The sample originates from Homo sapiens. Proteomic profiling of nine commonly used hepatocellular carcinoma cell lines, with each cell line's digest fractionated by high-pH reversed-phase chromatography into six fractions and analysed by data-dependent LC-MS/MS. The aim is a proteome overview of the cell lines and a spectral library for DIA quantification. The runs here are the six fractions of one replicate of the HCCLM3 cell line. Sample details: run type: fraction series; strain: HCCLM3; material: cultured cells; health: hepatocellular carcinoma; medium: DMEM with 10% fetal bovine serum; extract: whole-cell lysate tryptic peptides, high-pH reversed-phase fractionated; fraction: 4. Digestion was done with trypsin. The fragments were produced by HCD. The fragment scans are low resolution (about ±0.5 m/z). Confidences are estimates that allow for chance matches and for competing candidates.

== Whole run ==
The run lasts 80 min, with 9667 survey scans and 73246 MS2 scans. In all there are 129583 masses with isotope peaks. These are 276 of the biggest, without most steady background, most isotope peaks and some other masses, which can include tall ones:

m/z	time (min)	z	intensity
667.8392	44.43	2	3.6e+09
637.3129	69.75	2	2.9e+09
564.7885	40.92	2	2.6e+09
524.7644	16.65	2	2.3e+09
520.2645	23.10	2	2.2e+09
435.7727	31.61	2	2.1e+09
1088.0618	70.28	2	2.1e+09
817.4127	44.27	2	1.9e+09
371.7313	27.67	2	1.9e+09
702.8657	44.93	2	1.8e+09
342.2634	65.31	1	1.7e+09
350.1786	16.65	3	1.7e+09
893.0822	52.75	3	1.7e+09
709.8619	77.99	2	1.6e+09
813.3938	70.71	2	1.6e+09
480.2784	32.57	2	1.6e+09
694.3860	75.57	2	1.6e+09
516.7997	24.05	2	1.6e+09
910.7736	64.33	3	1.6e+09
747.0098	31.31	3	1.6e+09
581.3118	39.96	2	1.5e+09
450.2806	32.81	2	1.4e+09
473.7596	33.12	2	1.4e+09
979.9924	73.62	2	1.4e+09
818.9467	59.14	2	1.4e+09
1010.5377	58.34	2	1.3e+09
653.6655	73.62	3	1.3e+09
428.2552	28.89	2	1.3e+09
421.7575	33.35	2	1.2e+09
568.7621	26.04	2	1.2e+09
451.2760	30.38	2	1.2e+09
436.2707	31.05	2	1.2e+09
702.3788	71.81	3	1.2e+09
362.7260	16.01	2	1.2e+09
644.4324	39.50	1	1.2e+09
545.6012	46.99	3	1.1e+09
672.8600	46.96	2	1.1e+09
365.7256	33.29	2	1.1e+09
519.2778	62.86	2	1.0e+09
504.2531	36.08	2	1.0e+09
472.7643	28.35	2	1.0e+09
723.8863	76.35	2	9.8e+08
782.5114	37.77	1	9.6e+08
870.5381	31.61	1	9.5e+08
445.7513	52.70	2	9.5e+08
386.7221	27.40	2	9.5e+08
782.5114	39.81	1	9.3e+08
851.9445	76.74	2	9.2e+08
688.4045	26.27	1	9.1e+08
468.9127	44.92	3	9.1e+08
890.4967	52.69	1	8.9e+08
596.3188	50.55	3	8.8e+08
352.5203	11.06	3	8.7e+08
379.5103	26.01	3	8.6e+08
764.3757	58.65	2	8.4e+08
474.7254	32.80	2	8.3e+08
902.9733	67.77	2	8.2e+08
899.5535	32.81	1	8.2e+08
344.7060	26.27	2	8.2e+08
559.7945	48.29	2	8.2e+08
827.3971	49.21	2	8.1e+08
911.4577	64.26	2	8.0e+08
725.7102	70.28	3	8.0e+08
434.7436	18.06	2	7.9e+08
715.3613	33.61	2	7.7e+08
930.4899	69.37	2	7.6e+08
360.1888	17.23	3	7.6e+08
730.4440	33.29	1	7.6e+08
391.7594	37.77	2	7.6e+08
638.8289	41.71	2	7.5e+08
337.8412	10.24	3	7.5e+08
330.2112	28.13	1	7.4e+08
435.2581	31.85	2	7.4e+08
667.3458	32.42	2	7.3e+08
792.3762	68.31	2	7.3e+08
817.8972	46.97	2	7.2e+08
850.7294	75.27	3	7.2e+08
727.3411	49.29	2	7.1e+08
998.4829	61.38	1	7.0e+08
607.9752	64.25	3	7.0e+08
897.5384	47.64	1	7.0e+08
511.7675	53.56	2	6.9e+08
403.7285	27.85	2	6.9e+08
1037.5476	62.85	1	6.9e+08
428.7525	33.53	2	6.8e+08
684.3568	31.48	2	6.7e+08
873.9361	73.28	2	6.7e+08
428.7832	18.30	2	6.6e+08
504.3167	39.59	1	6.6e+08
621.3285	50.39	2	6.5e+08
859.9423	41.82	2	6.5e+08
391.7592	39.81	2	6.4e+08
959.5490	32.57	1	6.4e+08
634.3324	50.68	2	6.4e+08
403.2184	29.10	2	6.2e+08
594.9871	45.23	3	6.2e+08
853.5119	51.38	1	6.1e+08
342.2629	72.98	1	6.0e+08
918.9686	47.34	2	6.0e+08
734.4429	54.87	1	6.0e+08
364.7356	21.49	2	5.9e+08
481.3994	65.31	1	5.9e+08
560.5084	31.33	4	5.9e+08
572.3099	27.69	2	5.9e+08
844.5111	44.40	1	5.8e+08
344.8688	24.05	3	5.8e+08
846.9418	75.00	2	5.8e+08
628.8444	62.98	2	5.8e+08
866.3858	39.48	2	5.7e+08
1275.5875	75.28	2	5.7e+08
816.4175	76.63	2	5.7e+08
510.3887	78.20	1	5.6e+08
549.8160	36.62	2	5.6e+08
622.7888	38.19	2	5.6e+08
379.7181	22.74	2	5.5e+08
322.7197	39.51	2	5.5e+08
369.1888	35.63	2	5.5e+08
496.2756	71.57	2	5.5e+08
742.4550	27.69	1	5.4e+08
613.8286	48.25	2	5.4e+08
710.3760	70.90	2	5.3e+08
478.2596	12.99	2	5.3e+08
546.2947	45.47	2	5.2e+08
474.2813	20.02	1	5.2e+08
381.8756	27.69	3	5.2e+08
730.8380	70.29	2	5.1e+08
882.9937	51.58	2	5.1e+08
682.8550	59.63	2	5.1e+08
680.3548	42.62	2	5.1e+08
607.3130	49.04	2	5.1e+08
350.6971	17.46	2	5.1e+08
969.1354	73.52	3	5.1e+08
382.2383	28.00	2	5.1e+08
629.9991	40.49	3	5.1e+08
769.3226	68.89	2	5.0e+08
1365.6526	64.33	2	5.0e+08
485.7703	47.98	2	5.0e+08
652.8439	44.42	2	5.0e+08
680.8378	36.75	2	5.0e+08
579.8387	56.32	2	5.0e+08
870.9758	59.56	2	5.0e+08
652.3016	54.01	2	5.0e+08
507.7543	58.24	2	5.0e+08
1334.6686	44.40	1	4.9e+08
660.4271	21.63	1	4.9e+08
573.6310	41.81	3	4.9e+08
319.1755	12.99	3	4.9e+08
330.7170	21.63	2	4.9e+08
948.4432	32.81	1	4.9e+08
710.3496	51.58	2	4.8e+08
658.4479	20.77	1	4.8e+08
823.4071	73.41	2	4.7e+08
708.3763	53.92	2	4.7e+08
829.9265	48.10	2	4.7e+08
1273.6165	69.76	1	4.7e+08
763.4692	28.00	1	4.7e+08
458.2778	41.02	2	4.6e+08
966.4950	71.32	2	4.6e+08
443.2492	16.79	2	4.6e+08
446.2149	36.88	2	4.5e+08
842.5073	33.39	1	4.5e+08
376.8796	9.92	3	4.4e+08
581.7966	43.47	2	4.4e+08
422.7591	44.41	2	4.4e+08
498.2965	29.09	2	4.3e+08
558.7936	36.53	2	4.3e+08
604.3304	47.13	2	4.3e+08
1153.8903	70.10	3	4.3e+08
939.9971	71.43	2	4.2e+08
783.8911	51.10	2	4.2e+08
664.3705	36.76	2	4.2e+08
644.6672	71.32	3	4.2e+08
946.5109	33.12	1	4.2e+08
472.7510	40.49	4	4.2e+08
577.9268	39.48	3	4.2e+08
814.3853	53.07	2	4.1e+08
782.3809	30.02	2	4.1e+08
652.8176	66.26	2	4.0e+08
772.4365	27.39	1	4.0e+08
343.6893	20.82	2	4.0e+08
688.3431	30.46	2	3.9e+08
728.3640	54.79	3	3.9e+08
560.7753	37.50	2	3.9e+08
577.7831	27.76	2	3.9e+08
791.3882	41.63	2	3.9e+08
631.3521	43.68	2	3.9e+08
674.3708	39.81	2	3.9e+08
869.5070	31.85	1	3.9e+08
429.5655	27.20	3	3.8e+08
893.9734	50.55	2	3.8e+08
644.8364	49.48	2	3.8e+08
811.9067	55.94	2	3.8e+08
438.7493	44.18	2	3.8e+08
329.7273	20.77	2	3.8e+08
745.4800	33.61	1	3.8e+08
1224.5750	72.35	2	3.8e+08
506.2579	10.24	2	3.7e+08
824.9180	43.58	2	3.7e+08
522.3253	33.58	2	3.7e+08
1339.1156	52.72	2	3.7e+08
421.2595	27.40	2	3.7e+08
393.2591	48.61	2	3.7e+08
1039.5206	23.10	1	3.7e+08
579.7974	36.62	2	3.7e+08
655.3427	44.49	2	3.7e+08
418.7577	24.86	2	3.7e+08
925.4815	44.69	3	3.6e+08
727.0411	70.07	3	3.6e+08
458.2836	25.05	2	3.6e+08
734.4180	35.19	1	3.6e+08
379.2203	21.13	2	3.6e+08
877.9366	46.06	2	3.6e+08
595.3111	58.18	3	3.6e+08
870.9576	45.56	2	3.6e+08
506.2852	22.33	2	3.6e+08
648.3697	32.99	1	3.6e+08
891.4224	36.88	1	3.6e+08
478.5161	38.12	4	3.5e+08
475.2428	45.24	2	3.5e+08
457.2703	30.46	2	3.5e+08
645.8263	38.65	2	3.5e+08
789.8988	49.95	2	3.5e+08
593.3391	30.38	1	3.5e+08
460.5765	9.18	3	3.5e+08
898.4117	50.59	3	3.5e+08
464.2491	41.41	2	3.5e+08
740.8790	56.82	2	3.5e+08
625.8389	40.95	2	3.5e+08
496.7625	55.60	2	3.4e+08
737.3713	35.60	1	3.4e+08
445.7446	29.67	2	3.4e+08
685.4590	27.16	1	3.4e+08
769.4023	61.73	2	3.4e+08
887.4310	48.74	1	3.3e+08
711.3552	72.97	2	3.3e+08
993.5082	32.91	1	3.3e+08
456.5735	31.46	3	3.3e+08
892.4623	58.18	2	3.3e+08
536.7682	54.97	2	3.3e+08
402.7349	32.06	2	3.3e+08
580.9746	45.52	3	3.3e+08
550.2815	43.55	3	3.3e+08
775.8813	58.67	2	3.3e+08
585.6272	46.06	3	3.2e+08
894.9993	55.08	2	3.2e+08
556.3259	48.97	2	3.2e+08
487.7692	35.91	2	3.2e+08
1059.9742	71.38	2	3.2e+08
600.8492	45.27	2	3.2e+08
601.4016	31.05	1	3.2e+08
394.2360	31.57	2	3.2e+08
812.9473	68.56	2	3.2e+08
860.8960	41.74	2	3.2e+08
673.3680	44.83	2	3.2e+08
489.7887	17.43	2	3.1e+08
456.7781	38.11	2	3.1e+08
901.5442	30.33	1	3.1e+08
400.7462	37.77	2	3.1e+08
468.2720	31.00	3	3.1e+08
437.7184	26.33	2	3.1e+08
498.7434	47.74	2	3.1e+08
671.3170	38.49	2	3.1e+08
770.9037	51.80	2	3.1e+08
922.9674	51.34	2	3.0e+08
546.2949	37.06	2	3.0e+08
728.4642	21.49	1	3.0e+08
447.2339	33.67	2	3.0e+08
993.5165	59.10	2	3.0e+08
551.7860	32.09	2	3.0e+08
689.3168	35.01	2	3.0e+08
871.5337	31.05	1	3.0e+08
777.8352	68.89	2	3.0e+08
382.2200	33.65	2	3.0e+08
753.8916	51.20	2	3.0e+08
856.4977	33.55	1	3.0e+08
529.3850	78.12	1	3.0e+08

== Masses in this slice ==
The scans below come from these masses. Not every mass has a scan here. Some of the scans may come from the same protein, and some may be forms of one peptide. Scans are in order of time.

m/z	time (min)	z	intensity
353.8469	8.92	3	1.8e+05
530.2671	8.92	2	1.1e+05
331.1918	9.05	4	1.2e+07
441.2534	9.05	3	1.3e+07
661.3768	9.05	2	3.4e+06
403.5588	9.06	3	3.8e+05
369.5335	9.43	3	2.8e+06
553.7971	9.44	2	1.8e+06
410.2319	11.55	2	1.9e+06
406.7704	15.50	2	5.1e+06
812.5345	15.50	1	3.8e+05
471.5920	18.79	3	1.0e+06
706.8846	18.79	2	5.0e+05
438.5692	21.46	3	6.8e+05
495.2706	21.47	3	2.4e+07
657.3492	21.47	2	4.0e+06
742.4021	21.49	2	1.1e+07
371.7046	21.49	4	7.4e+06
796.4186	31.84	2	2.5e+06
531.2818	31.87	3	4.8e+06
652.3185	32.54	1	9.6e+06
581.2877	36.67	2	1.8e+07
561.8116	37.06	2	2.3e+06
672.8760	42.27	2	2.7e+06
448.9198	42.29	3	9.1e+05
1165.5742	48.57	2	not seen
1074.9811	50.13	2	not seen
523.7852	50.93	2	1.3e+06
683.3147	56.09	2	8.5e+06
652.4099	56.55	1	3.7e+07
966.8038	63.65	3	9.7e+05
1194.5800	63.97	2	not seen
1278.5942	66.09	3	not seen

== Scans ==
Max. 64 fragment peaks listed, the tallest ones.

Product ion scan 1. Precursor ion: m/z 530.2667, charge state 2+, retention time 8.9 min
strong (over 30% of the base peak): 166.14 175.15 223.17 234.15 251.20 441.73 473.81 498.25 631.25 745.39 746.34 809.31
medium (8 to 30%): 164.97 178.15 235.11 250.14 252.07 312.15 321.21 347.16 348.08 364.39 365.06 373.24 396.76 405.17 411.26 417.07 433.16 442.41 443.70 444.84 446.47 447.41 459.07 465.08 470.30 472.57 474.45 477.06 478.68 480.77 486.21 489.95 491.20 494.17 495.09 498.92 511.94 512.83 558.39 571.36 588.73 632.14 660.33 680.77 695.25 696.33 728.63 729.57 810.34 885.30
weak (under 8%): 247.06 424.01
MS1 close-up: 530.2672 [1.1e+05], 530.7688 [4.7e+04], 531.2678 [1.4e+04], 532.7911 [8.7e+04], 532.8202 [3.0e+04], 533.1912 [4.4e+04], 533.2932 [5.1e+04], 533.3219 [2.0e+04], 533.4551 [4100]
What each peak is: 175.15 = y1 +R, 312.15 = y2 +H, 411.26 = y3 +V, 558.39 = y4 +M[Oxidation], 695.25 = y5 +H, 809.31 = y6 +N, 405.17 = y6++, 473.81 = y7++ +H, 251.20 = b2 +LH, 365.06 = b3 +N, 885.30 = b7, 347.16 = b3-H2O, 348.08 = b3-NH3, 631.25 = b5-H2O, 223.17 = a2, 632.14 = b5-H2O M+1, 696.33 = y5 M+1, 810.34 = y6 M+1
Peptide: LHNHM[Oxidation]VHR - 99%
Source protein: Mediator of RNA polymerase II transcription subunit 13-like (MED13L, Q71F56)

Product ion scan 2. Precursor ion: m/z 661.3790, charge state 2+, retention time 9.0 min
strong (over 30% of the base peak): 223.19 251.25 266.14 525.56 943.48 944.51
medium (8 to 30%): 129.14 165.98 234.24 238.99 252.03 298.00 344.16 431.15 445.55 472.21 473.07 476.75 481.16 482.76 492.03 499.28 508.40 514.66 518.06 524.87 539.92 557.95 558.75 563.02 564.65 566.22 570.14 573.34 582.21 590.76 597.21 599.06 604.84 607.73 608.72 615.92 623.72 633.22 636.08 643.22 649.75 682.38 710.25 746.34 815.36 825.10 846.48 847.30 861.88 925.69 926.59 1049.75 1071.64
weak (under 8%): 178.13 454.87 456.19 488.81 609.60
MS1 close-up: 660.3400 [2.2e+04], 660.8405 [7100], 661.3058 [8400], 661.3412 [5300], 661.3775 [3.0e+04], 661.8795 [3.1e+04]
What each peak is: 234.24 = y2 +SK, 499.28 = y4 +HQ, 846.48 = y7 +PLH, 943.48 = y8 +P, 1071.64 = y9 +K, 604.84 = y10++ +H, 251.25 = b2 +LH, 573.34 = b5 +KPP, 129.14 = y1-H2O, 223.19 = a2, 847.30 = y7 M+1, 944.51 = y8 M+1
Peptide: LHKPPLHHQSK - 99%
Source protein: Cleavage and polyadenylation specificity factor subunit 1 (CPSF1, Q10570)

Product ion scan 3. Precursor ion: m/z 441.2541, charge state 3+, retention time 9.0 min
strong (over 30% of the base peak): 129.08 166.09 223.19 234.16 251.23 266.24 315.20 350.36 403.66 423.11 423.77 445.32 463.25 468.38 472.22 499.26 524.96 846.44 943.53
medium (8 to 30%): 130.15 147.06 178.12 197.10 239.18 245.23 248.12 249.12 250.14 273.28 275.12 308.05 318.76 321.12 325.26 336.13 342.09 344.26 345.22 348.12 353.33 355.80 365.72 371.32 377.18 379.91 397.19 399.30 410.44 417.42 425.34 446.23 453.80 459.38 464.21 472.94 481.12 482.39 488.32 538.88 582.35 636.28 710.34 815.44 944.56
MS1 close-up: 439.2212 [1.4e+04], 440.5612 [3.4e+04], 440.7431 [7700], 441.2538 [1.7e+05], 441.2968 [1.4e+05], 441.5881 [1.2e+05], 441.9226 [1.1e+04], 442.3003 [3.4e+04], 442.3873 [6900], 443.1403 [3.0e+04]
Same neutral mass as scan 2, in a different charge state and at about the same time. The peaks in common include that scan's b2, y2, y4, y7 and y8.
What each peak is: 147.06 = y1 +K, 234.16 = y2 +S, 499.26 = y4 +HQ, 636.28 = y5 +H, 318.76 = y5++, 846.44 = y7 +PL, 423.77 = y7++, 943.53 = y8 +P, 472.22 = y8++, 251.23 = b2 +LH, 129.08 = y1-H2O, 345.22 = y3-NH3, 223.19 = a2, 944.56 = y8 M+1
Peptide: LHKPPLHHQSK - 99%
Source protein: Cleavage and polyadenylation specificity factor subunit 1 (CPSF1, Q10570)

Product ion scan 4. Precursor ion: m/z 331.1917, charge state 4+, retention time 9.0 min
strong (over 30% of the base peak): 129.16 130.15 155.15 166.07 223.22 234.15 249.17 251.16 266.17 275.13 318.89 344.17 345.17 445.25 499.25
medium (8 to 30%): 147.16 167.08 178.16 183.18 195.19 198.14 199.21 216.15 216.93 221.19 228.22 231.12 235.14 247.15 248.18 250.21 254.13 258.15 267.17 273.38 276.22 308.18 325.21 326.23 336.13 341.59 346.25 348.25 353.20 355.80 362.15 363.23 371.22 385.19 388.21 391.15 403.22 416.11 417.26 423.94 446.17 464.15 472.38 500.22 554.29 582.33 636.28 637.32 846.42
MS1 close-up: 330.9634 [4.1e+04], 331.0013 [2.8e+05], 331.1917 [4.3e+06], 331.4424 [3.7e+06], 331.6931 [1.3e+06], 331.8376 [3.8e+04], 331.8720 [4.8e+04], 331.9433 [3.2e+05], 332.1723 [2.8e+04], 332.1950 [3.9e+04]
Same neutral mass as scan 3, in a different charge state and at about the same time. Shared peaks include scan 3's b2, y1, y2, y4, y5, y5++, y7 and y7++.
What each peak is: 147.16 = y1 +K, 234.15 = y2 +S, 362.15 = y3 +Q, 499.25 = y4 +H, 636.28 = y5 +H, 318.89 = y5++, 846.42 = y7 +PL, 423.94 = y7++, 251.16 = b2 +LH, 275.13 = b7+++, 129.16 = y1-H2O, 216.15 = y2-H2O, 345.17 = y3-NH3, 223.22 = a2, 344.17 = b6++ or y3-H2O, 500.22 = y4 M+1, 637.32 = y5 M+1
Peptide: LHKPPLHHQSK - 99%
Source protein: Cleavage and polyadenylation specificity factor subunit 1 (CPSF1, Q10570)

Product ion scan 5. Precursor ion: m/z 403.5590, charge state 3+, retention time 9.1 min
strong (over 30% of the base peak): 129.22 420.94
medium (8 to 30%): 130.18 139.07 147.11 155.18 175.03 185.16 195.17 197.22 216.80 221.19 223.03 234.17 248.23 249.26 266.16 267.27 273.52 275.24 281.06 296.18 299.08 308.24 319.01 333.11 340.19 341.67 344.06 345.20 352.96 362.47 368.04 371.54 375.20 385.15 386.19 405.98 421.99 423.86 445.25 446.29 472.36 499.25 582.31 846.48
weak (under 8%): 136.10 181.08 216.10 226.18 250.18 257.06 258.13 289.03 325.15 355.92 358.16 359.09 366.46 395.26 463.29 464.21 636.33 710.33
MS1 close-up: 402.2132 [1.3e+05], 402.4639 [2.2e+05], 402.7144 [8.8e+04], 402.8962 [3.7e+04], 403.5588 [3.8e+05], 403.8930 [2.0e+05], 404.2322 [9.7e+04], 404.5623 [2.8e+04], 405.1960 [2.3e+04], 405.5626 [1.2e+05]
Against scan 4, the neutral mass is about 113.08 Da lighter. The two peak together, so the shorter may have broken off the longer in the ion source. The peaks in common include scan 4's y1, y2, y4, y5, y5++, y7 and y7++.
What each peak is: 147.11 = y1 +K, 234.17 = y2 +S, 499.25 = y4 +HQ, 636.33 = y5 +H, 319.01 = y5++, 375.20 = y6++ +L, 846.48 = y7 +P, 423.86 = y7++, 472.36 = y8++ +P, 266.16 = b2 +HK, 710.33 = b6, 355.92 = b6++, 129.22 = y1-H2O, 216.10 = y2-H2O, 463.29 = y8-H2O++, 345.20 = b3-H2O or y3-NH3
Peptide: HKPPLHHQSK - 99%
Source protein: Cleavage and polyadenylation specificity factor subunit 1 (CPSF1, Q10570)

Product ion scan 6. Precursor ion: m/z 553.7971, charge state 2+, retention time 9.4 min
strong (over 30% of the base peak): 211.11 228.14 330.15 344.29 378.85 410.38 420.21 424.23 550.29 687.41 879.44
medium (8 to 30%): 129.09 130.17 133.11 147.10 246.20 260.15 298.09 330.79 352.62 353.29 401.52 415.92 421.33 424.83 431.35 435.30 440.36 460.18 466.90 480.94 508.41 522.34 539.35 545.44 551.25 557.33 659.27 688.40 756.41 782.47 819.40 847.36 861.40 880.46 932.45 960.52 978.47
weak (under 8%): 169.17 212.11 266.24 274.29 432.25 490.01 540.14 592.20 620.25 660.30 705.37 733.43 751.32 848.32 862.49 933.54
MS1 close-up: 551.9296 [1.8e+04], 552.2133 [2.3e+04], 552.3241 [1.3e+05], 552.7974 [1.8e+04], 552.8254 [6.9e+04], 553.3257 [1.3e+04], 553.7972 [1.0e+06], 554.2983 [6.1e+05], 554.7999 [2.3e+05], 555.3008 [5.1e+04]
What each peak is: 147.10 = y1 +K, 260.15 = y2 +L, 420.21 = y3 +C[Carbamidomethyl], 557.33 = y4 +H, 782.47 = y6 +PQ, 879.44 = y7 +P, 440.36 = y7++, 228.14 = b2 +AR, 550.29 = b5 +PPQ, 687.41 = b6 +H, 344.29 = b6++, 847.36 = b7 +C[Carbamidomethyl], 424.23 = b7++, 960.52 = b8 +L, 129.09 = y1-H2O, 211.11 = b2-NH3, 522.34 = a5, 819.40 = a7, 932.45 = a8, 421.33 = y3 M+1, 551.25 = b5 M+1, 688.40 = b6 M+1, 848.32 = b7 M+1, 880.46 = y7 M+1
Peptide: ARPPQHC[Carbamidomethyl]LK - 99%
Source protein: Phospholipid phosphatase 2 (PLPP2, O43688)

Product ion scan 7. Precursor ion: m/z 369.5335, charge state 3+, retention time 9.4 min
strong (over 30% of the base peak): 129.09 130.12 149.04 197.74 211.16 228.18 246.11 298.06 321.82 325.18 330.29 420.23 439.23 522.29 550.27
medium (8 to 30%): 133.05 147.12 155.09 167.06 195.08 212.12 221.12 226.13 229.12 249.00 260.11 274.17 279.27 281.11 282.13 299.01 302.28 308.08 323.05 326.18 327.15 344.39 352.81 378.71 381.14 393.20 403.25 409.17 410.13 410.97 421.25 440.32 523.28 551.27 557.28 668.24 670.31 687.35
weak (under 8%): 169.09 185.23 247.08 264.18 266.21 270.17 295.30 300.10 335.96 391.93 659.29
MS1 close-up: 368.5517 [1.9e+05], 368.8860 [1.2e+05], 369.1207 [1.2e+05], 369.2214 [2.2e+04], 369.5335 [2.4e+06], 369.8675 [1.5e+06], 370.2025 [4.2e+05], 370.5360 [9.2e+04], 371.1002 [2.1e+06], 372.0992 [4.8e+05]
Same neutral mass as scan 6, at another charge and at about the same time. Shared peaks include scan 6's b2, b5, b6, b6++, y1, y2, y3 and y4.
What each peak is: 147.12 = y1 +K, 260.11 = y2 +L, 420.23 = y3 +C[Carbamidomethyl], 557.28 = y4 +H, 279.27 = y4++, 391.93 = y6++ +PQ, 228.18 = b2 +AR, 325.18 = b3 +P, 550.27 = b5 +PQ, 687.35 = b6 +H, 344.39 = b6++, 129.09 = y1-H2O, 403.25 = y3-NH3, 270.17 = y4-H2O++, 421.25 = y3 M+1, 551.27 = b5 M+1
Peptide: ARPPQHC[Carbamidomethyl]LK - 99%
Source protein: Phospholipid phosphatase 2 (PLPP2, O43688)

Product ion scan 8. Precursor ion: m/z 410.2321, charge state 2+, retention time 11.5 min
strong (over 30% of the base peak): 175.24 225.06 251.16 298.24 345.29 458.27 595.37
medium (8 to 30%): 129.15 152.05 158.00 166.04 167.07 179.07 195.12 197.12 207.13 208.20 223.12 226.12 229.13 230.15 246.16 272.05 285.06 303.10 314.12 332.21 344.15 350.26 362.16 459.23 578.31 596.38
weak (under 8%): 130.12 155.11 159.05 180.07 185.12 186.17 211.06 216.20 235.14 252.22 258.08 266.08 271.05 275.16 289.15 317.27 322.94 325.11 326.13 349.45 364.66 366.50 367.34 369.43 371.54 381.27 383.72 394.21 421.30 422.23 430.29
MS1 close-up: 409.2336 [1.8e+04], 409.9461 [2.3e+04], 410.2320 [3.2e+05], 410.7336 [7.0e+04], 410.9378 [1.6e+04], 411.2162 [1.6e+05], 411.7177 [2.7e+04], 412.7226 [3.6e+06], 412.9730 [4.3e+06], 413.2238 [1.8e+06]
What each peak is: 175.24 = y1 +R, 246.16 = y2 +A, 345.29 = y3 +V, 458.27 = y4 +L, 595.37 = y5 +H, 298.24 = y5++, 225.06 = b2 +SH, 362.16 = b3 +H, 578.31 = y5-NH3, 207.13 = b2-H2O, 344.15 = b3-H2O, 197.12 = a2, 459.23 = y4 M+1, 596.38 = y5 M+1
Peptide: SHHLVAR - 99%
Source protein: Clustered mitochondria protein homolog (CLUH, O75153)

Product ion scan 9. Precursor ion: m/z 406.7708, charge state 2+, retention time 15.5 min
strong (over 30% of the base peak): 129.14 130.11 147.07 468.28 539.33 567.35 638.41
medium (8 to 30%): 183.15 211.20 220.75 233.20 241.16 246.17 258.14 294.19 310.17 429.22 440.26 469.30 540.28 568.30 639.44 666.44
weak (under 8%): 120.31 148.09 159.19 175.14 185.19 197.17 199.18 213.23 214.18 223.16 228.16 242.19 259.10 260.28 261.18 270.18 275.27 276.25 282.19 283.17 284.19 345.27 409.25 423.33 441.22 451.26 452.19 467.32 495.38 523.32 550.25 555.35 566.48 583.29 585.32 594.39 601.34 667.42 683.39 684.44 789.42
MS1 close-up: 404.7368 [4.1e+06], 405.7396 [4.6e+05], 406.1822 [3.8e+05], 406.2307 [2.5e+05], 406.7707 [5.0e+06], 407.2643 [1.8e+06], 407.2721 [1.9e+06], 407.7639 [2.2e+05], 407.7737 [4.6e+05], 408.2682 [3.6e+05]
What each peak is: 147.07 = y1 +K, 246.17 = y2 +V, 345.27 = y3 +V, 555.35 = y5 +PL, 258.14 = b2 +TR, 468.28 = b4 +PL, 567.35 = b5 +V, 666.44 = b6 +V, 129.14 = y1-H2O, 130.11 = y1-NH3, 228.16 = y2-H2O, 241.16 = b2-NH3, 451.26 = b4-NH3, 550.25 = b5-NH3, 440.26 = a4 or y4-H2O, 452.19 = b4-NH3 M+1, 469.30 = b4 M+1, 568.30 = b5 M+1, 667.42 = b6 M+1
Peptide: TRPLVVK - 98%
Source protein: Ribonuclease P protein subunit p38 (RPP38, P78345)

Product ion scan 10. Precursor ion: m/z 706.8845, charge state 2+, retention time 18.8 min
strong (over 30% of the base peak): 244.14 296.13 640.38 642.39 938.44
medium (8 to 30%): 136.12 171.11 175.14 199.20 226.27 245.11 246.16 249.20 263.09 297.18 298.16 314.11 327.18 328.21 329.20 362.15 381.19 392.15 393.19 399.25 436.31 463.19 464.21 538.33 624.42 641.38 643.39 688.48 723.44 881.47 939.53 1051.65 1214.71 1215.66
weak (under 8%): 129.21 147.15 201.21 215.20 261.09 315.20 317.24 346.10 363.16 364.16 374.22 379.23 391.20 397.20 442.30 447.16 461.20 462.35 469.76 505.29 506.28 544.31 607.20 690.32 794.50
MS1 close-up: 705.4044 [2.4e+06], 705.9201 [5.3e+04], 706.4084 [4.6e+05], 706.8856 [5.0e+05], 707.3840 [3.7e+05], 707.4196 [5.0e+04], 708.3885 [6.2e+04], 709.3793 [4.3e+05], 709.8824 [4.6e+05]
What each peak is: 175.14 = y1 +R, 538.33 = y4 +PHE, 723.44 = y6 +GK, 794.50 = y7 +A, 881.47 = y8 +S, 938.44 = y9 +G, 469.76 = y9++, 1051.65 = y10 +I, 1214.71 = y11 +Y, 199.20 = b2 +VV, 690.32 = b7, 171.11 = a2, 362.15 = b3 or y6++, 136.12 = Y immonium, 939.53 = y9 M+1, 1215.66 = y11 M+1
Peptide: VVYIGSAGKPHER - 99%
Source protein: Probable ATP-dependent RNA helicase DDX23 (DDX23, Q9BUQ8)

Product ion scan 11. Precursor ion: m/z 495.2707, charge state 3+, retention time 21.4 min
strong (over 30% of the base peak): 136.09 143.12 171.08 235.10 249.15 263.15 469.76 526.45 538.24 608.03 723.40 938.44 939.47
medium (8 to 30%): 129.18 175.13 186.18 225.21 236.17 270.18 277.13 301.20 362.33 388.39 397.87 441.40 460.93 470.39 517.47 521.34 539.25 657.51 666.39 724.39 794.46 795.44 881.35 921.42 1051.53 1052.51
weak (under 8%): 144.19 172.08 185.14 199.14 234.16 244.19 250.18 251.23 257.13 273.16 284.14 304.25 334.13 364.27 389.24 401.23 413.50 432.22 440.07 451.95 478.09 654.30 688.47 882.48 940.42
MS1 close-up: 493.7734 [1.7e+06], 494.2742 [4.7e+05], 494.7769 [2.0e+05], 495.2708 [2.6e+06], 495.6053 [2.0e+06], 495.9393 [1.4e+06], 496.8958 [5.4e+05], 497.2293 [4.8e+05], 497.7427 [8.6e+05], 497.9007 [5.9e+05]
Compared with scan 10, this peptide measures about 71.04 Da heavier. Recurring here: scan 10's y1, y4, y6, y7, y8, y9, y9++ and y10. Moved by the same mass: scan 10's b2 to 270.18 (b3 here).
What each peak is: 175.13 = y1 +R, 304.25 = y2 +E, 538.24 = y4 +PH, 666.39 = y5 +K, 723.40 = y6 +G, 362.33 = y6++, 794.46 = y7 +A, 397.87 = y7++, 881.35 = y8 +S, 441.40 = y8++, 938.44 = y9 +G, 469.76 = y9++, 1051.53 = y10 +I, 526.45 = y10++, 608.03 = y11++ +Y, 657.51 = y12++ +V, 171.08 = b2 +AV, 270.18 = b3 +V, 921.42 = y9-NH3, 460.93 = y9-H2O++, 517.47 = y10-H2O++, 143.12 = a2, 136.09 = Y immonium, 539.25 = y4 M+1, 724.39 = y6 M+1, 795.44 = y7 M+1, 882.48 = y8 M+1, 939.47 = y9 M+1, 1052.51 = y10 M+1
Peptide: AVVYIGSAGKPHER - 99%
Source protein: Probable ATP-dependent RNA helicase DDX23 (DDX23, Q9BUQ8)

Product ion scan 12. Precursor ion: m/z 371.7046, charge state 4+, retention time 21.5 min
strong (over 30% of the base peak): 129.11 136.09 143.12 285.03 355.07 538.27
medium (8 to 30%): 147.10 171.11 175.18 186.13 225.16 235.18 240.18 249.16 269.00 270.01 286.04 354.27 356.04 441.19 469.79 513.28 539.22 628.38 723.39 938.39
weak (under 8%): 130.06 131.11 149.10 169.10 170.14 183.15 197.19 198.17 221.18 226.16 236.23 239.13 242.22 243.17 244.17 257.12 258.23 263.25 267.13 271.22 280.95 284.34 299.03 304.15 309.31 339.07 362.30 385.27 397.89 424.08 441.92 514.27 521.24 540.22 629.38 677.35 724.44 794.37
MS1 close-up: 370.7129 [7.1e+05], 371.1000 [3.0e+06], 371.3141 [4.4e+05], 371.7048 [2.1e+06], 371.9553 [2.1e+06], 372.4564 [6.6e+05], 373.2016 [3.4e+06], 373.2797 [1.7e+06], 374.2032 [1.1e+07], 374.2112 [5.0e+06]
Same neutral mass as scan 11, in a different charge state and at about the same time. Shared peaks include scan 11's y1, y2, y4, y6, y7, y7++, y9 and y9++.
What each peak is: 175.18 = y1 +R, 304.15 = y2 +E, 441.19 = y3 +H, 221.18 = y3++, 538.27 = y4 +P, 723.39 = y6 +GK, 794.37 = y7 +A, 397.89 = y7++, 938.39 = y9 +GS, 469.79 = y9++, 171.11 = b2 +AV, 521.24 = y4-NH3, 513.28 = b11-H2O++, 143.12 = a2, 242.22 = a3, 136.09 = Y immonium, 539.22 = y4 M+1, 724.44 = y6 M+1
Peptide: AVVYIGSAGKPHER - 99%
Source protein: Probable ATP-dependent RNA helicase DDX23 (DDX23, Q9BUQ8)

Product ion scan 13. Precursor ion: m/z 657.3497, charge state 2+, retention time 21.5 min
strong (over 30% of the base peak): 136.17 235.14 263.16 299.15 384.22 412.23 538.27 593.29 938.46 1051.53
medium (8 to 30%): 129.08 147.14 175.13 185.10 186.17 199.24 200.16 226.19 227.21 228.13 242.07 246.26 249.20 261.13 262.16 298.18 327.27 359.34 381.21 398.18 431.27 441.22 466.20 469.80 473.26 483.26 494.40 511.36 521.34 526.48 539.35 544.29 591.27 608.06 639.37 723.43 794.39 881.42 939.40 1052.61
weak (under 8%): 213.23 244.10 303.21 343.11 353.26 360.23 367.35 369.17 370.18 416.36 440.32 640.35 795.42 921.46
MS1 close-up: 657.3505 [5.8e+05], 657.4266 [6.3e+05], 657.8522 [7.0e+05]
Compared with scan 10, the neutral mass is about 99.07 Da lighter. The peaks in common include that scan's y1, y4, y6, y7, y8, y9, y9++ and y10. Moved by the same mass: scan 10's b7 to 591.27 (b6 here).
What each peak is: 175.13 = y1 +R, 441.22 = y3 +HE, 538.27 = y4 +P, 723.43 = y6 +GK, 794.39 = y7 +A, 881.42 = y8 +S, 938.46 = y9 +G, 469.80 = y9++, 1051.53 = y10 +I, 526.48 = y10++, 608.06 = y11++ +Y, 263.16 = b2 +VY, 591.27 = b6, 353.26 = y6-H2O++, 921.46 = y9-NH3, 235.14 = a2, 136.17 = Y immonium, 539.35 = y4 M+1, 795.42 = y7 M+1, 939.40 = y9 M+1, 1052.61 = y10 M+1
Peptide: VYIGSAGKPHER - 99%
Source protein: Probable ATP-dependent RNA helicase DDX23 (DDX23, Q9BUQ8)

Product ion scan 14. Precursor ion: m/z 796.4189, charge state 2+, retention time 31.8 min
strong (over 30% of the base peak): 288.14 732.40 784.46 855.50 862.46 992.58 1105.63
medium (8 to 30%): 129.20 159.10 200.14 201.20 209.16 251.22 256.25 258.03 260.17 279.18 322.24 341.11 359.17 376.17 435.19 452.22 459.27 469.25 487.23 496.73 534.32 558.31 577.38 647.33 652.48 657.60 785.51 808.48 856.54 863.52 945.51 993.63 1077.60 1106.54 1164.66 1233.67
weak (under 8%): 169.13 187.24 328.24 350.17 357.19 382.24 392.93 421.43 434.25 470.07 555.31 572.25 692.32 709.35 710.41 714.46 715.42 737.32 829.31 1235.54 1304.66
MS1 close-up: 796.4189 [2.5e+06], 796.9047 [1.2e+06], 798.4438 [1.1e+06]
What each peak is: 279.18 = y2 +PY, 435.19 = y3 +R, 534.32 = y4 +V, 647.33 = y5 +L, 784.46 = y6 +H, 855.50 = y7 +A, 992.58 = y8 +H, 496.73 = y8++, 1105.63 = y9 +I, 1233.67 = y10 +Q, 1304.66 = y11 +A, 159.10 = b2 +TG, 288.14 = b3 +E, 359.17 = b4 +A, 487.23 = b5 +Q, 737.32 = b7 +IH, 808.48 = b8 +A, 945.51 = b9 +H, 657.60 = b12++ +LVR, 341.11 = b4-H2O, 469.25 = b5-H2O, 260.17 = a3, 459.27 = a5, 572.25 = a6, 709.35 = a7, 785.51 = y6 M+1, 856.54 = y7 M+1, 993.63 = y8 M+1, 1106.54 = y9 M+1
Peptide: TGEAQIHAHLVRPY - 99%
Source protein: GDP-fucose protein O-fucosyltransferase 1 (POFUT1, Q9H488)

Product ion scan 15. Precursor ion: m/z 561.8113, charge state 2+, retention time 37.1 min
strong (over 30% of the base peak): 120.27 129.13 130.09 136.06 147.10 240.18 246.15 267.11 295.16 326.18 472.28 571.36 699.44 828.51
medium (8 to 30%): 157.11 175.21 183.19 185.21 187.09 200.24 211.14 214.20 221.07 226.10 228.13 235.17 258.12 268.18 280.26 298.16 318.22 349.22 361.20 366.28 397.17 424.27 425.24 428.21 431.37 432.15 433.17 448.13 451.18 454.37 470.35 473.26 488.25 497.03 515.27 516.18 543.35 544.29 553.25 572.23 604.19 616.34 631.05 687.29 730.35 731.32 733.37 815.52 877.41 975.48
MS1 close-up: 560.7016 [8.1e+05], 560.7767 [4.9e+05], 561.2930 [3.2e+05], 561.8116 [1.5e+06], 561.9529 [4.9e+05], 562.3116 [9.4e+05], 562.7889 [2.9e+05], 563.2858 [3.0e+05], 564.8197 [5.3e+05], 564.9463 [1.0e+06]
What each peak is: 147.10 = y1 +K, 246.15 = y2 +V, 361.20 = y3 +D, 571.36 = y5 +PI, 699.44 = y6 +K, 828.51 = y7 +E, 975.48 = y8 +F, 488.25 = y8++, 295.16 = b2 +FF, 424.27 = b3 +E, 877.41 = b7, 129.13 = y1-H2O, 228.13 = y2-H2O, 267.11 = a2, 572.23 = y5 M+1
Peptide: FFEKPIDVK - 99%
Source protein: TBC1 domain family member 8B (TBC1D8B, Q0IIM8)

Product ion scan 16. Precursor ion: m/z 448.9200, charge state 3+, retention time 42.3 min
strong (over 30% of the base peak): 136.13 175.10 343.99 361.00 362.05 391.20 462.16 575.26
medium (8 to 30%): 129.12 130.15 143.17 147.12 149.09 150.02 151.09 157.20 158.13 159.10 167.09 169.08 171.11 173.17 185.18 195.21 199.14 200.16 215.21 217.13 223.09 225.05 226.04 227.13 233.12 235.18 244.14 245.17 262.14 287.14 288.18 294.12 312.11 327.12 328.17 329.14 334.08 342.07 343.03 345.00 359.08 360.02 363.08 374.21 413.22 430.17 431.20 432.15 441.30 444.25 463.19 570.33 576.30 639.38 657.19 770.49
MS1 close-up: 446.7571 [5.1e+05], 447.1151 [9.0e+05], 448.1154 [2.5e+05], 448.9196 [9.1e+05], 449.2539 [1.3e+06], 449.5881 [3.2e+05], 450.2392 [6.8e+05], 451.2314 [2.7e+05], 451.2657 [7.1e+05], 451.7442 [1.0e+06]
What each peak is: 175.10 = y1 +R, 391.20 = y3 +SE, 462.16 = y4 +A, 575.26 = y5 +L, 129.12 = b2++ +KQ, 328.17 = b3 +A, 441.30 = b4 +L, 570.33 = b5 +E, 770.49 = b7 +SI, 287.14 = y2-NH3, 463.19 = y4 M+1, 576.30 = y5 M+1
Peptide: KQALESILASER - 99%
Source protein: Rab3 GTPase-activating protein non-catalytic subunit (RAB3GAP2, Q9H2M9)

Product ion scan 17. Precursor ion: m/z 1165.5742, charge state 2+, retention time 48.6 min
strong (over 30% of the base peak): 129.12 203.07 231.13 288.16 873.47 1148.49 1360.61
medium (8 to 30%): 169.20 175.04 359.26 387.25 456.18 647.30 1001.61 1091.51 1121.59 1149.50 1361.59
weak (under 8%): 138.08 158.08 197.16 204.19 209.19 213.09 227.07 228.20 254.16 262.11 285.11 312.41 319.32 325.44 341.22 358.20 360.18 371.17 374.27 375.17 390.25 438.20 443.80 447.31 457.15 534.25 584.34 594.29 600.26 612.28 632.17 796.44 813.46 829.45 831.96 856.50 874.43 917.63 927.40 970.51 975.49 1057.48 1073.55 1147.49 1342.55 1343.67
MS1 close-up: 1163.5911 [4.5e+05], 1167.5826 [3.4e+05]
What each peak is: 175.04 = y1 +R, 262.11 = y2 +S, 319.32 = y3 +G, 390.25 = y4 +A, 447.31 = y5 +G, 534.25 = y6 +S, 647.30 = y7 +L, 873.47 = y9 +PE, 1001.61 = y10 +Q, 1148.49 = y11 +F, 1360.61 = y13 +PD, 231.13 = b2 +MV, 288.16 = b3 +G, 387.25 = b4 +V, 612.28 = b6 +KP, 970.51 = b10, 158.08 = y1-NH3, 856.50 = y9-NH3, 1342.55 = y13-H2O, 213.09 = b2-H2O, 594.29 = b6-H2O, 203.07 = a2, 359.26 = a4, 584.34 = a6, 1091.51 = y22-H2O++ or y22-NH3++, 874.43 = y9 M+1, 1149.50 = y11 M+1, 1361.59 = y13 M+1
Peptide: MVGVKPVGSDPDFQPELSGAGSR - 99%
Source protein: Thioredoxin-like protein 1 (TXNL1, O43396)

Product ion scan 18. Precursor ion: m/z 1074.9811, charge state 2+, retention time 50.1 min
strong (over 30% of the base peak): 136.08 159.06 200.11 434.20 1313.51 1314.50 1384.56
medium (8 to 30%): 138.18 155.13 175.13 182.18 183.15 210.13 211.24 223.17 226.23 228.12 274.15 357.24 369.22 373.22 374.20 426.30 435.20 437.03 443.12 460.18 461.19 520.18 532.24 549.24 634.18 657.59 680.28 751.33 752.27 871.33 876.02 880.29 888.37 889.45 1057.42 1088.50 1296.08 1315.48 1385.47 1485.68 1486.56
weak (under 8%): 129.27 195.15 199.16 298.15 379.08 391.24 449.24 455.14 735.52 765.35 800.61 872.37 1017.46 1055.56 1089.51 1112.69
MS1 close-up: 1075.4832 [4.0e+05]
What each peak is: 175.13 = y1 +R, 274.15 = y2 +V, 434.20 = y3 +C[Carbamidomethyl], 549.24 = y4 +D, 680.28 = y5 +M, 751.33 = y6 +A, 888.37 = y7 +H, 1017.46 = y8 +E, 1088.50 = y9 +A, 1313.51 = y11 +PQ, 657.59 = y11++, 1384.56 = y12 +A, 1485.68 = y13 +T, 228.12 = b2 +QV, 391.24 = b3 +Y, 765.35 = b6 +SWT, 735.52 = b13++, 532.24 = y4-NH3, 871.33 = y7-NH3, 210.13 = b2-H2O, 373.22 = b3-H2O, 460.18 = b4-H2O, 461.19 = b4-NH3, 200.11 = a2, 136.08 = Y immonium, 159.06 = W immonium, 435.20 = y3 M+1, 752.27 = y6 M+1, 889.45 = y7 M+1, 1089.51 = y9 M+1, 1314.50 = y11 M+1, 1385.47 = y12 M+1, 1486.56 = y13 M+1
Peptide: QVYSWTAPQAEHAMDC[Carbamidomethyl]VR - 99%
Source protein: Clustered mitochondria protein homolog (CLUH, O75153)

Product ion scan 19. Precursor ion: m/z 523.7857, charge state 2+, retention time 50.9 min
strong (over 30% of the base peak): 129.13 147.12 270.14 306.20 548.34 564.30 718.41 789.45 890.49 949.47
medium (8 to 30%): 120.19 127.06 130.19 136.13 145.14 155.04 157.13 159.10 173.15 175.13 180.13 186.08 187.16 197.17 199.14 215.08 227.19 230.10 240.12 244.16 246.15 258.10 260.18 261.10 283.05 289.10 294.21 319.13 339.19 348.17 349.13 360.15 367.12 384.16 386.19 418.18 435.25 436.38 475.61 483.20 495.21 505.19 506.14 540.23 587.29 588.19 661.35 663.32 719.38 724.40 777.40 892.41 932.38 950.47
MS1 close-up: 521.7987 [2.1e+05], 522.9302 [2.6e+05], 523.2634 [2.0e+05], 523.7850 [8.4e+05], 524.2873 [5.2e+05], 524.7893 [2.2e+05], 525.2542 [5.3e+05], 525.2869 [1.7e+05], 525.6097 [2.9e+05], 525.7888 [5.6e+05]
What each peak is: 175.13 = y1 +R, 306.20 = y2 +M, 435.25 = y3 +E, 548.34 = y4 +L, 661.35 = y5 +I, 718.41 = y6 +G, 789.45 = y7 +A, 890.49 = y8 +T, 157.13 = b2 +GV, 258.10 = b3 +T, 386.19 = b5 +AG, 289.10 = y2-NH3, 418.18 = y3-NH3, 240.12 = b3-H2O, 129.13 = a2, 230.10 = a3, 719.38 = y6 M+1
Peptide: GVTAGILEMR - 99%
Source protein: Transforming acidic coiled-coil-containing protein 2 (TACC2, O95359)

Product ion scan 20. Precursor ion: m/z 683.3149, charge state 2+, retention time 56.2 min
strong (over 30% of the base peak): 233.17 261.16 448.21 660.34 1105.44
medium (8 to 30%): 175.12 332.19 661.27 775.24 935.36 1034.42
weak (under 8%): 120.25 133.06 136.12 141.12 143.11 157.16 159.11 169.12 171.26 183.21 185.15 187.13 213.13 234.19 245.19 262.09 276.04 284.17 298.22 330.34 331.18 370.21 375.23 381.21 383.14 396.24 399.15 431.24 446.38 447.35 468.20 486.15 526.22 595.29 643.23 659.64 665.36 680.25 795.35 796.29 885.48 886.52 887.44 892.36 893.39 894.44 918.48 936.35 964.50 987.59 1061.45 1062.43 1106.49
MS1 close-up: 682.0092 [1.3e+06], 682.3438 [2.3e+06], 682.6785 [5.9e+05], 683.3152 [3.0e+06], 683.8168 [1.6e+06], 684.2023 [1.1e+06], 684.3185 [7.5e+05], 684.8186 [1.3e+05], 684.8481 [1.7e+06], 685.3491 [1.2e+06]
What each peak is: 175.12 = y1 +R, 448.21 = y3 +WS, 660.34 = y5 +PD, 775.24 = y6 +D, 935.36 = y7 +C[Carbamidomethyl], 468.20 = y7++, 1034.42 = y8 +V, 1105.44 = y9 +A, 261.16 = b2 +FL, 332.19 = b3 +A, 918.48 = b8, 157.16 = y1-H2O, 245.19 = y2-NH3, 643.23 = y5-NH3, 233.17 = a2, 159.11 = W immonium, 661.27 = y5 M+1, 936.35 = y7 M+1, 1106.49 = y9 M+1
Peptide: FLAVC[Carbamidomethyl]DPDWSR - 99%
Source protein: Phospholipid phosphatase 2 (PLPP2, O43688)

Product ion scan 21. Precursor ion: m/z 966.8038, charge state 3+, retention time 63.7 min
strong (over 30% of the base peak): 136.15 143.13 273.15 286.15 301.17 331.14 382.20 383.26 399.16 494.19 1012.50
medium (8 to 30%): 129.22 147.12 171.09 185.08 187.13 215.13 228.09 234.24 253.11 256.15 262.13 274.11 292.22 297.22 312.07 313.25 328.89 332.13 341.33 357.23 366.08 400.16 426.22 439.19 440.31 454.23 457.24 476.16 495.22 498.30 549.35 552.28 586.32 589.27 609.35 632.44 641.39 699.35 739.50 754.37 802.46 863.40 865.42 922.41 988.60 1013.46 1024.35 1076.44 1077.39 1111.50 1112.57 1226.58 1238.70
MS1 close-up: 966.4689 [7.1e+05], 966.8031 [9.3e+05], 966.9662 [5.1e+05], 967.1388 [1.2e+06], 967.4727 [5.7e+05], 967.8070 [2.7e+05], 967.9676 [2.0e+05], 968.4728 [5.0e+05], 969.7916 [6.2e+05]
What each peak is: 147.12 = y1 +K, 262.13 = y2 +D, 399.16 = y3 +H, 498.30 = y4 +V, 739.50 = y6 +LQ, 1238.70 = y11, 802.46 = y14++ +DHL, 301.17 = b2 +HY, 457.24 = b4 +VG, 586.32 = b5 +E, 699.35 = b6 +L, 988.60 = b17++, 609.35 = y5-NH3, 439.19 = b4-H2O, 273.15 = a2, 382.20 = b3-H2O or y3-NH3, 136.15 = Y immonium
Peptide: HYVGELYNYGVDHLGEEAILQVHDK - 99%
Source protein: Rab3 GTPase-activating protein non-catalytic subunit (RAB3GAP2, Q9H2M9)

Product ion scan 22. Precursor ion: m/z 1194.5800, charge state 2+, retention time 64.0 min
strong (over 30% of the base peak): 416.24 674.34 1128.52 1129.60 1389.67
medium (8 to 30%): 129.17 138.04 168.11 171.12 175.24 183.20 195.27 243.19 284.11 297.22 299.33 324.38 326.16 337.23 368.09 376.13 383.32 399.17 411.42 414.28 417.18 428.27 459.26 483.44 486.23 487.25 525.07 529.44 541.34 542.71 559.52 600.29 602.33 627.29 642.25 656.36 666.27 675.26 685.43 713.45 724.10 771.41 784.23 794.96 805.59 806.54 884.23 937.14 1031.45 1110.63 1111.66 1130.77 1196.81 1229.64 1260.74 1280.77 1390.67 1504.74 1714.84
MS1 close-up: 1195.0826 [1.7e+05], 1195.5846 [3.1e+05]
What each peak is: 175.24 = y1 +R, 416.24 = y4 +PGS, 529.44 = y5 +L, 642.25 = y6 +I, 805.59 = y7 +Y, 1031.45 = y9 +PE, 1128.52 = y10 +P, 1229.64 = y11 +T, 1389.67 = y12 +C[Carbamidomethyl], 1504.74 = y13 +D, 1714.84 = y15 +PI, 299.33 = b3 +KGL, 428.27 = b4 +E, 559.52 = b5 +M, 674.34 = b6 +D, 771.41 = b7 +P, 884.23 = b8 +I, 1260.74 = b11 +DC[Carbamidomethyl]T, 399.17 = y4-NH3, 1110.63 = y10-H2O, 1111.66 = y10-NH3, 168.11 = b2-H2O, 411.42 = b4-NH3, 541.34 = b5-H2O, 656.36 = b6-H2O, 417.18 = y4 M+1, 675.26 = b6 M+1, 806.54 = y7 M+1, 1129.60 = y10 M+1, 1390.67 = y12 M+1
Peptide: KGLEMDPIDC[Carbamidomethyl]TPPEYILPGSR - 99%
Source protein: Clustered mitochondria protein homolog (CLUH, O75153)

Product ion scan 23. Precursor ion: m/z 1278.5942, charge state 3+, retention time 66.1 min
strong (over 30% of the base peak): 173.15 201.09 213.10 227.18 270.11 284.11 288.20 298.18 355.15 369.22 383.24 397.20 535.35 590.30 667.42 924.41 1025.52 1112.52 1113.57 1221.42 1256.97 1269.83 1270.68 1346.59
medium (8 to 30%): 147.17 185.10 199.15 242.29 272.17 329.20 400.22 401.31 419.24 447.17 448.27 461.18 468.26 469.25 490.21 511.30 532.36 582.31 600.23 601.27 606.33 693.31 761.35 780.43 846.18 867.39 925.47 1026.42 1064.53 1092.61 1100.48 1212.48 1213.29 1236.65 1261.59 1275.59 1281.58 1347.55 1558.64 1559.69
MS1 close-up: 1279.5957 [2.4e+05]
What each peak is: 147.17 = y1 +K, 448.27 = y4 +STL, 535.35 = y5 +S, 606.33 = y6 +A, 693.31 = y7 +S, 780.43 = y8 +S, 867.39 = y9 +S, 924.41 = y10 +G, 1025.52 = y11 +T, 1112.52 = y12 +S, 1275.59 = y13 +Y, 1346.59 = y14 +A, 1558.64 = y16 +PD, 201.09 = b2 +SL, 288.20 = b3 +S, 401.31 = b4 +L, 600.23 = b6 +QA, 1064.53 = b10, 270.11 = b3-H2O, 383.24 = b4-H2O, 511.30 = b5-H2O, 582.31 = b6-H2O, 1261.59 = b13-H2O, 173.15 = a2, 925.47 = y10 M+1, 1026.42 = y11 M+1, 1113.57 = y12 M+1, 1347.55 = y14 M+1, 1559.69 = y16 M+1
Peptide: SLSLQASDFDGASSSGNPEAVALAPDAYSTGSSSASSTLK - 90%
Source protein: Transforming acidic coiled-coil-containing protein 2 (TACC2, O95359)

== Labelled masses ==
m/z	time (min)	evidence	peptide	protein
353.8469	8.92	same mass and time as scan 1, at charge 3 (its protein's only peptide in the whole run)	LHNHM[Oxidation]VHR	MED13L (rests on one peptide)
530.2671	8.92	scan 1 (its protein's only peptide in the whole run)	LHNHM[Oxidation]VHR	MED13L (rests on one peptide)
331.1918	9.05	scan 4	LHKPPLHHQSK	CPSF1
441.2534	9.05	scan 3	LHKPPLHHQSK	CPSF1
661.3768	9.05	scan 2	LHKPPLHHQSK	CPSF1
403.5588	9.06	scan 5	HKPPLHHQSK	CPSF1
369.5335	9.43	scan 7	ARPPQHC[Carbamidomethyl]LK	PLPP2
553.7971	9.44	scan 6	ARPPQHC[Carbamidomethyl]LK	PLPP2
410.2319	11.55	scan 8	SHHLVAR	CLUH
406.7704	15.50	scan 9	TRPLVVK	RPP38
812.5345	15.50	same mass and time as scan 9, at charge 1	TRPLVVK	RPP38
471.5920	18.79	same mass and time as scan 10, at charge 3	VVYIGSAGKPHER	DDX23
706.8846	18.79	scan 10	VVYIGSAGKPHER	DDX23
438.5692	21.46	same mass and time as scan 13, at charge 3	VYIGSAGKPHER	DDX23
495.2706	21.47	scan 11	AVVYIGSAGKPHER	DDX23
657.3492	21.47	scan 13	VYIGSAGKPHER	DDX23
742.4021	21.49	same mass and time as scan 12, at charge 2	AVVYIGSAGKPHER	DDX23
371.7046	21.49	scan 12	AVVYIGSAGKPHER	DDX23
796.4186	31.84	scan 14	TGEAQIHAHLVRPY	POFUT1
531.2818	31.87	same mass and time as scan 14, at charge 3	TGEAQIHAHLVRPY	POFUT1
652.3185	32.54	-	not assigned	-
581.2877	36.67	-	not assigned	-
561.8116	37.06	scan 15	FFEKPIDVK	TBC1D8B
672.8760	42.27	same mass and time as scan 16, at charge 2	KQALESILASER	RAB3GAP2
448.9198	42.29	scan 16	KQALESILASER	RAB3GAP2
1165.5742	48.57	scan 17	MVGVKPVGSDPDFQPELSGAGSR	TXNL1
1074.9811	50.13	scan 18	QVYSWTAPQAEHAMDC[Carbamidomethyl]VR	CLUH
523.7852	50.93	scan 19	GVTAGILEMR	TACC2
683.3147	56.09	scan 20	FLAVC[Carbamidomethyl]DPDWSR	PLPP2
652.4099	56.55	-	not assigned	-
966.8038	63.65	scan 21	HYVGELYNYGVDHLGEEAILQVHDK	RAB3GAP2
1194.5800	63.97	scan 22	KGLEMDPIDC[Carbamidomethyl]TPPEYILPGSR	CLUH
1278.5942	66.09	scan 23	SLSLQASDFDGASSSGNPEAVALAPDAYSTGSSSASSTLK	TACC2

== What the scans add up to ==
- Scans 2, 3, 4 and 5: 2 peptides of Cleavage and polyadenylation specificity factor subunit 1 (CPSF1, Q10570). These scans cover residues 684-694 of its 1443 residues.
- Scans 6, 7 and 20: 2 peptides of Phospholipid phosphatase 2 (PLPP2, O43688). These scans cover residues 127-137 and 249-257 of its 288 residues.
- Scans 8, 18 and 22: 3 peptides of Clustered mitochondria protein homolog (CLUH, O75153). These scans cover residues 175-195, 318-335 and 1148-1154 of its 1309 residues.
- Scans 10, 11, 12 and 13: 3 peptides of Probable ATP-dependent RNA helicase DDX23 (DDX23, Q9BUQ8). These scans cover residues 625-638 of its 820 residues.
- Scans 16 and 21: 2 peptides of Rab3 GTPase-activating protein non-catalytic subunit (RAB3GAP2, Q9H2M9). These scans cover residues 592-603 and 1273-1297 of its 1393 residues.
- Scans 19 and 23: 2 peptides of Transforming acidic coiled-coil-containing protein 2 (TACC2, O95359). These scans cover residues 1663-1672 and 2086-2125 of its 2948 residues.